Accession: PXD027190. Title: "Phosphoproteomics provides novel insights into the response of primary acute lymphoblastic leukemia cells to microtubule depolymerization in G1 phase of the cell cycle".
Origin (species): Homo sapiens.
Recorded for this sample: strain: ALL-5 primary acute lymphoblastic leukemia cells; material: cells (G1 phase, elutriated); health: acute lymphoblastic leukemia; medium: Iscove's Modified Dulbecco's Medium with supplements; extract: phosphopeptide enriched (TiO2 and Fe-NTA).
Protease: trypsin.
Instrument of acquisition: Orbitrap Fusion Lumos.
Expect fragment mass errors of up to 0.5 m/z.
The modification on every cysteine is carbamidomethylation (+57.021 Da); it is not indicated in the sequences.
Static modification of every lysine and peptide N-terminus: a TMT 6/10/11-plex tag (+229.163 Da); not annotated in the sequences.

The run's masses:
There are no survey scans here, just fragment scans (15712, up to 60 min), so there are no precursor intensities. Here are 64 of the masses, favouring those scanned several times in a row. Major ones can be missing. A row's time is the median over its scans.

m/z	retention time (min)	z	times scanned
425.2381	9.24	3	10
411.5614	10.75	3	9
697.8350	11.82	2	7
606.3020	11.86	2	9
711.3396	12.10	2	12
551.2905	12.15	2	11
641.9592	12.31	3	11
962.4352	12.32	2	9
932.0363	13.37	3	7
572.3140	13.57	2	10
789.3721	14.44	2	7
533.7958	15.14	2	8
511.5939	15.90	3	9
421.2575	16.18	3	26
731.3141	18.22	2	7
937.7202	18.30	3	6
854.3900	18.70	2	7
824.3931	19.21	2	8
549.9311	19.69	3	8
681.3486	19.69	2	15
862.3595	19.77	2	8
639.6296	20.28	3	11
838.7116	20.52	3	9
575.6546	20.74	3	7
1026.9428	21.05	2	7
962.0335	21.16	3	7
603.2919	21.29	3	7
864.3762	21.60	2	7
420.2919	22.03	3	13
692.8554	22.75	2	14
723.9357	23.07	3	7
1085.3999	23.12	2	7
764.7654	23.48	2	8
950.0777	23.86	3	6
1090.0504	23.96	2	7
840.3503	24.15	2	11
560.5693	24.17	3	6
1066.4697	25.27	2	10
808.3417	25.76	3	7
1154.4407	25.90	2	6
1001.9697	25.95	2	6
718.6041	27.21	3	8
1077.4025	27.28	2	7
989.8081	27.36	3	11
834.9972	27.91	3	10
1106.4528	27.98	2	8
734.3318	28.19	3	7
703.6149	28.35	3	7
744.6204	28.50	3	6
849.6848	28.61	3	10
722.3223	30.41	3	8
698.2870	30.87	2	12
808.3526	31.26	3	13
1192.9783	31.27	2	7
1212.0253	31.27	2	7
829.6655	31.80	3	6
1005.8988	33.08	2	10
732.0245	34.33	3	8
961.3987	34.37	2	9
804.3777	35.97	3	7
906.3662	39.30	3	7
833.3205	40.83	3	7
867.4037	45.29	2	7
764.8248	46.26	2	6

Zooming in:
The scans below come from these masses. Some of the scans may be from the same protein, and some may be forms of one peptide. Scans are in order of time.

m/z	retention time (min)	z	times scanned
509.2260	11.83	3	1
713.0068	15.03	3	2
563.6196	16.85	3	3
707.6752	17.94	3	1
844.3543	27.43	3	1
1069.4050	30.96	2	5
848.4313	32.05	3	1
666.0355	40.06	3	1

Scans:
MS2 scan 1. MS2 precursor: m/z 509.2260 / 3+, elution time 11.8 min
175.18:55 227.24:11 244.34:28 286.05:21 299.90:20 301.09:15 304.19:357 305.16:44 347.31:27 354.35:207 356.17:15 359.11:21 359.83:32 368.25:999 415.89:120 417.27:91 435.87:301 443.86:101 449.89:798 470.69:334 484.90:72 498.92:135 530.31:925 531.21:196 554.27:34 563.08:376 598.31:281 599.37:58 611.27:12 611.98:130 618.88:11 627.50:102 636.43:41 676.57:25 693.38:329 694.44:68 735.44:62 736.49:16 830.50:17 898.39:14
Fragment ions: y1 +R (175.18); y2 +E (304.19); y4 +PE (530.31); y5 +Y (693.38); y5(2+) (347.31); y6 +H (830.50); y6(2+) (415.89); b6(2+) (417.27); b7(2+) +Y (498.92); b9(2+) +PE (611.98); b10(2+) +E (676.57); y2-H2O (286.05); y8-H2O(2+) (554.27); b5-H3PO4 (598.31); b6-H3PO4 (735.44); b6-H3PO4(2+) (368.25); b7-H3PO4 (898.39); b7-H3PO4(2+) (449.89); b10-H3PO4(2+) (627.50); b9-H3PO4(2+) or y8(2+) (563.08); y4 iso1 (531.21); b5-H3PO4 iso1 (599.37); y5 iso1 (694.44); b6-H3PO4 iso1 (736.49)
Proposed sequence: GGGS(ph)QHYPEER (99%)
Protein: SAFB-like transcription modulator (SLTM, Q9NWH9)

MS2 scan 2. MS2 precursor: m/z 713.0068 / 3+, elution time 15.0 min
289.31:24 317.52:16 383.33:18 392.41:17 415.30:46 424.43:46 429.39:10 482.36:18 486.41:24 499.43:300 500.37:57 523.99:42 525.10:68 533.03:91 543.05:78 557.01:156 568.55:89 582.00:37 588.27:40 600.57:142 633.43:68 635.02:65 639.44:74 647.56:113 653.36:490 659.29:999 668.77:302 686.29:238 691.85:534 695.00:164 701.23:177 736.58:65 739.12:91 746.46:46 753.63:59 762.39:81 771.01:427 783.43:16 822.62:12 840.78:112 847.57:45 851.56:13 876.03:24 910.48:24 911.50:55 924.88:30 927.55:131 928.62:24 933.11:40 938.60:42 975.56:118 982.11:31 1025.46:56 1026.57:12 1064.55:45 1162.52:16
Fragment ions: y2 +NR (289.31); y4 +PI (499.43); y8 (938.60); y9 +S (1025.46); y10 +H (1162.52); y10(2+) (582.00); b3 +AGA (429.39); b4 +G (486.41); b5 +M(ox) (633.43); b6 +I (746.46); b7 +T (847.57); b8 +Q (975.56); b9(2+) +H (557.01); b10(2+) +S (600.57); b12(2+) +SN (701.23); b13(2+) +A (736.58); b17(2+) (982.11); y5-H3PO4 (568.55); y6-H3PO4 (639.44); y9-H3PO4 (927.55); y10-H3PO4 (1064.55); y10-H3PO4(2+) (533.03); y12-H3PO4(2+) (647.56); b11-H2O(2+) (635.02); b12-H2O(2+) (691.85); b14-H3PO4(2+) (771.01); b16-H3PO4(2+) (876.03); b17-H3PO4(2+) (933.11); y4 iso1 (500.37); y9-H3PO4 iso1 (928.62); y9 iso1 (1026.57)
Proposed sequence: AGAGM(ox)ITQHSSNAS(ph)PINR (99%)
Protein: SAFB-like transcription modulator (SLTM, Q9NWH9)

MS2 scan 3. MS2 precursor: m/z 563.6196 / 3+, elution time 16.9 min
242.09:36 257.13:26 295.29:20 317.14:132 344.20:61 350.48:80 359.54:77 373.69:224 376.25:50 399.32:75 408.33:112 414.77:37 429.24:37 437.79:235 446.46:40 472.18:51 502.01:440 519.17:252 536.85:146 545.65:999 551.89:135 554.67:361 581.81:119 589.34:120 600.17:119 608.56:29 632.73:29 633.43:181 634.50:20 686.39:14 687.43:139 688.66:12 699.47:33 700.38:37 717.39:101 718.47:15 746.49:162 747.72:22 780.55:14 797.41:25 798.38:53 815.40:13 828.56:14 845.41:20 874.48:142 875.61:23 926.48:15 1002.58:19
Fragment ions: y1 +K (376.25); y3 +GS(ph) (600.17); y4 +S (687.43); y5 +Q (815.40); y5(2+) (408.33); y6(2+) +Q (472.18); b4 (633.43); b5 +L (746.49); b5(2+) (373.69); b6 +Q (874.48); b6(2+) (437.79); b7 +Q (1002.58); b7(2+) (502.01); b8(2+) +S (545.65); y4-H3PO4 (589.34); y5-H3PO4 (717.39); y5-H2O (797.41); y5-NH3 (798.38); y5-H2O(2+) (399.32); y6-H3PO4 (845.41); b10-H3PO4(2+) (608.56); b4 iso1 (634.50); y5-H3PO4 iso1 (718.47); b6 iso1 (875.61)
Proposed sequence: AANM(ox)LQQSGS(ph)K (98%)
Protein: ATP-dependent DNA helicase Q1 (RECQL, P46063)

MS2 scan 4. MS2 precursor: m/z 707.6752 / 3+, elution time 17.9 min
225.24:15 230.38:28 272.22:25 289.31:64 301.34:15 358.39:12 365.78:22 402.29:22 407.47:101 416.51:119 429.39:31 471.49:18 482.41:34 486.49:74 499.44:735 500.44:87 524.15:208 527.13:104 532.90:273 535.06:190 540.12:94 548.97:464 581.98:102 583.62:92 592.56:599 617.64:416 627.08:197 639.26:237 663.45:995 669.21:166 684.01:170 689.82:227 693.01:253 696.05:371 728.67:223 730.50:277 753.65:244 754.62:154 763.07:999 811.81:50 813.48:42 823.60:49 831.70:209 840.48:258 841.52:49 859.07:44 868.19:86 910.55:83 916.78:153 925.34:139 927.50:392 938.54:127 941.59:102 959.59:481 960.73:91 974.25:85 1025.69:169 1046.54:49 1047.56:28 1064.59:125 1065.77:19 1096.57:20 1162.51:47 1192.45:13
Relative to scan 2, the neutral mass is about 15.99 Da lighter. Shared peaks include that scan's b3, b4, y2, y4, y8, y9, y10 and y10(2+). Moved by the same mass, divided by the ion's charge: scan 2's b5 to 617.64, b6 to 730.50, b7 to 831.70, b8 to 959.59, b9(2+) to 548.97.
Fragment ions: y2 +NR (289.31); y3 +I (402.29); y4 +P (499.44); y8 (938.54); y9 +S (1025.69); y10 +H (1162.51); y10(2+) (581.98); b1 +A (301.34); b2 +G (358.39); b3 +A (429.39); b4 +G (486.49); b5 +M (617.64); b6 +I (730.50); b7 +T (831.70); b7(2+) (416.51); b8 +Q (959.59); b9 +H (1096.57); b9(2+) (548.97); b10(2+) +S (592.56); b12(2+) +SN (693.01); b13(2+) +A (728.67); b17(2+) (974.25); y2-NH3 (272.22); y4-NH3 (482.41); y8-H3PO4 (840.48); y10-H3PO4 (1064.59); b7-H2O (813.48); b8-H2O (941.59); b10-H2O(2+) (583.62); b11-H2O(2+) (627.08); b12-H2O(2+) (684.01); b14-H3PO4(2+) (763.07); b15-H3PO4(2+) (811.81); b16-H3PO4(2+) (868.19); b17-H3PO4(2+) (925.34); b9-H2O(2+) or y14-H2O(3+) (540.12); y4 iso1 (500.44); y8-H3PO4 iso1 (841.52); b8 iso1 (960.73); y10-H3PO4 iso1 (1065.77)
Proposed sequence: AGAGMITQHSSNAS(ph)PINR (99%)
Protein: SAFB-like transcription modulator (SLTM, Q9NWH9)

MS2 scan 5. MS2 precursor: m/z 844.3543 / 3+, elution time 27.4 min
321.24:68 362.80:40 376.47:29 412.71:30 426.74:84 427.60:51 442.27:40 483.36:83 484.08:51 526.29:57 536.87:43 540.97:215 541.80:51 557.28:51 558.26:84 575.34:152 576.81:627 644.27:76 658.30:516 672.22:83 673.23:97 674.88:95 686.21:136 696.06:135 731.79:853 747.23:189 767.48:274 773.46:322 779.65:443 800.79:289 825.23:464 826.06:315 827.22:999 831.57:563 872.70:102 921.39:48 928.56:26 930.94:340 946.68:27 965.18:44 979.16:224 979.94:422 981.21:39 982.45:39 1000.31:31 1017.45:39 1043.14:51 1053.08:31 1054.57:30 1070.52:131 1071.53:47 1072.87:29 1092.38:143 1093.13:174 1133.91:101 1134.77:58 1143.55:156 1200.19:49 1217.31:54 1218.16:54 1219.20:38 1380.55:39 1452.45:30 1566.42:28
Fragment ions: y5 (575.34); y9 (1070.52); y10 +M(ox) (1217.31); y11 +Y (1380.55); y13 +DA (1566.42); b6(2+) (426.74); b7(2+) +L (483.36); b8(2+) +D (540.97); b10(2+) +AY (658.30); b11(2+) +M(ox) (731.79); b14(2+) +AQT(ph) (921.39); b15(2+) +D (979.16); b17(2+) +PE (1092.38); y5-H2O (557.28); y5-NH3 (558.26); y6-H2O (672.22); y6-NH3 (673.23); y7-H3PO4 (773.46); y8-NH3 (982.45); b14-H3PO4(2+) (872.70); b17-H3PO4(2+) (1043.14); b18-H2O(2+) or b18-NH3(2+) (1133.91); y9 iso1 (1071.53)
Proposed sequence: GHLDAELDAYM(ox)AQT(ph)DPETND (95%)
Protein: Chromatin target of PRMT1 protein (CHTOP, Q9Y3Y2)

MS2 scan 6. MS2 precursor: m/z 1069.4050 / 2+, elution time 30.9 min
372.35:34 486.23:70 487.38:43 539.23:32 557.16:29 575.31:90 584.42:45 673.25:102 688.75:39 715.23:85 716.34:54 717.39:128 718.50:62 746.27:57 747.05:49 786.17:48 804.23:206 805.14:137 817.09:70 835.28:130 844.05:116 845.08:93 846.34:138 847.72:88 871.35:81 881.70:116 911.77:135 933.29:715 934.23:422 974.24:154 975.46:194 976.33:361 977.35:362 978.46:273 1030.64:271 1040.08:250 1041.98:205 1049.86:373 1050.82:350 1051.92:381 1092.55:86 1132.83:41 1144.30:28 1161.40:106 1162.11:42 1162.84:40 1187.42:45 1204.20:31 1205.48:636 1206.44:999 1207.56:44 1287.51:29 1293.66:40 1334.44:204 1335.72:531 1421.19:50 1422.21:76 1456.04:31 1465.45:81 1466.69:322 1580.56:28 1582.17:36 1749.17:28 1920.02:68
Fragment ions: y6 (673.25); y7 +M (804.23); y8 +E (933.29); y10 +DI (1161.40); b2 +AA (372.35); b5 +DTE (717.39); b6 +E (846.34); b7 +M (977.35); b8 +D (1092.55); b9 +I (1205.48); b10 +E (1334.44); b11 +M (1465.45); b12 +D (1580.56); y6-H3PO4 (575.31); y7-H2O (786.17); y8-H3PO4 (835.28); b9-H2O (1187.42); b5 iso1 (718.50); y7 iso1 (805.14); y8 iso1 (934.23); b7 iso1 (978.46)
Proposed sequence: AADTEEMDIEMDS(ph)GDEA (99%)
Protein: Methyl-CpG-binding domain protein 2 (MBD2, Q9UBB5)

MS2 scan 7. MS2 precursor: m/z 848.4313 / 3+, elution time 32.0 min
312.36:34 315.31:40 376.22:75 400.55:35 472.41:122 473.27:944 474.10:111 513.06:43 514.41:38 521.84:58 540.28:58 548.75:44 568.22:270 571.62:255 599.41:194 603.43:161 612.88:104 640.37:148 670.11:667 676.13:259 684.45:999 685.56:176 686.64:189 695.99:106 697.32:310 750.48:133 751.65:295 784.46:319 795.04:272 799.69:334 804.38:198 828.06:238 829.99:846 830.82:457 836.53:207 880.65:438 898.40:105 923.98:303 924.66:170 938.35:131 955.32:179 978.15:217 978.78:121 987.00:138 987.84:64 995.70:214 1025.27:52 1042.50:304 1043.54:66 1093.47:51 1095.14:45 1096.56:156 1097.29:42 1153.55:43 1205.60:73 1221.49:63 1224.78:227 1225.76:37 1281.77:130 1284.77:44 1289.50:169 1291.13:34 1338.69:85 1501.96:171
Fragment ions: y1 +K (376.22); y2 +P (473.27); y3 +S(ph) (640.37); y4 +G (697.32); y5 +S (784.46); y6 +N (898.40); y7 +G (955.32); y8 +S (1042.50); y8(2+) (521.84); y9 +Y (1205.60); y9(2+) (603.43); y12(2+) +AGG (695.99); b2 +IE (472.41); b3 +V (571.62); b4 +L (684.45); b7 +PVD (995.70); b8 +T (1096.56); b9 +G (1153.55); b10 +A (1224.78); b10(2+) (612.88); b11 +G (1281.77); b12 +G (1338.69); b12(2+) (670.11); b13 +Y (1501.96); b13(2+) (751.65); b14(2+) +S (795.04); b17(2+) +GNS (923.98); y4-H3PO4 (599.41); y18-H2O(2+) (978.15); a1 (315.31); b6 or b16(2+) (880.65); y18-H3PO4(2+) or y7-NH3 (938.35); y18(2+) or b19-H3PO4(2+) (987.00); y2 iso1 (474.10); b4 iso1 (685.56); y8 iso1 (1043.54); b10 iso1 (1225.76)
Proposed sequence: IEVLPVDTGAGGYSGNSGS(ph)PK (99%)
Protein: USP6 N-terminal-like protein (USP6NL, Q92738)

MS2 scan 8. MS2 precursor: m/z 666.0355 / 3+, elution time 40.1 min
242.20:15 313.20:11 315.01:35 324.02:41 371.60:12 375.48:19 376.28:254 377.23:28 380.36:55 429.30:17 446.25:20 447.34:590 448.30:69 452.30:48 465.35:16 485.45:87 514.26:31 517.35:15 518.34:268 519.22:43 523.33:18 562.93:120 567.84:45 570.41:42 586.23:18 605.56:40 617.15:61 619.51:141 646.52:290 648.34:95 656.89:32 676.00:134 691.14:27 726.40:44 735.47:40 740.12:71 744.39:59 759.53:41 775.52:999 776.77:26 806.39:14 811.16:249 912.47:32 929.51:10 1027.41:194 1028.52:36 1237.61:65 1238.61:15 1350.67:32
Fragment ions: y1 +K (376.28); y2 +A (447.34); y3 +A (518.34); y5 +LQ (759.53); y5(2+) (380.36); y7(2+) +PI (485.45); b4 (744.39); b6 +PA (912.47); b7 +D (1027.41); b8(2+) +P (562.93); b9 +I (1237.61); b9(2+) (619.51); b10 +L (1350.67); b10(2+) (676.00); b11(2+) +Q (740.12); b12(2+) +A (775.52); b13(2+) +A (811.16); b2-H2O (446.25); b7-H3PO4 (929.51); b9-H3PO4(2+) (570.41); b11-H3PO4(2+) (691.14); y4 or b4-H3PO4 (646.52); y1 iso1 (377.23); y2 iso1 (448.30); y3 iso1 (519.22); b7 iso1 (1028.52); b9 iso1 (1238.61)
Proposed sequence: SFS(ph)LPADPILQAAK (65%); S(ph)FSLPADPILQAAK (35%)
The peaks do not settle the modification site.
Protein: Protein phosphatase 1 regulatory subunit 3G (PPP1R3G, B7ZBB8)

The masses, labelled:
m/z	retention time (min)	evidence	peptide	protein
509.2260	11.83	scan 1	GGGS(ph)QHYPEER	SLTM
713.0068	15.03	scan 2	AGAGM(ox)ITQHSSNAS(ph)PINR	SLTM
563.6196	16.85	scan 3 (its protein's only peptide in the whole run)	AANM(ox)LQQSGS(ph)K	RECQL (rests on one peptide)
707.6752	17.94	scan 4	AGAGMITQHSSNAS(ph)PINR	SLTM
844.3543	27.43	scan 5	GHLDAELDAYM(ox)AQT(ph)DPETND	CHTOP
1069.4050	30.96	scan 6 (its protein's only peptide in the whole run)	AADTEEMDIEMDS(ph)GDEA	MBD2 (rests on one peptide)
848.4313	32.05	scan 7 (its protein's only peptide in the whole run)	IEVLPVDTGAGGYSGNSGS(ph)PK	USP6NL (rests on one peptide)
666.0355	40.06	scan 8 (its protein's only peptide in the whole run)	SFS(ph)LPADPILQAAK (site uncertain)	PPP1R3G (rests on one peptide)

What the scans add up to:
- Scans 1, 2 and 4: 2 peptides of SAFB-like transcription modulator (SLTM, Q9NWH9). These scans cover residues 941-951 and 989-1006 of its 1034 residues.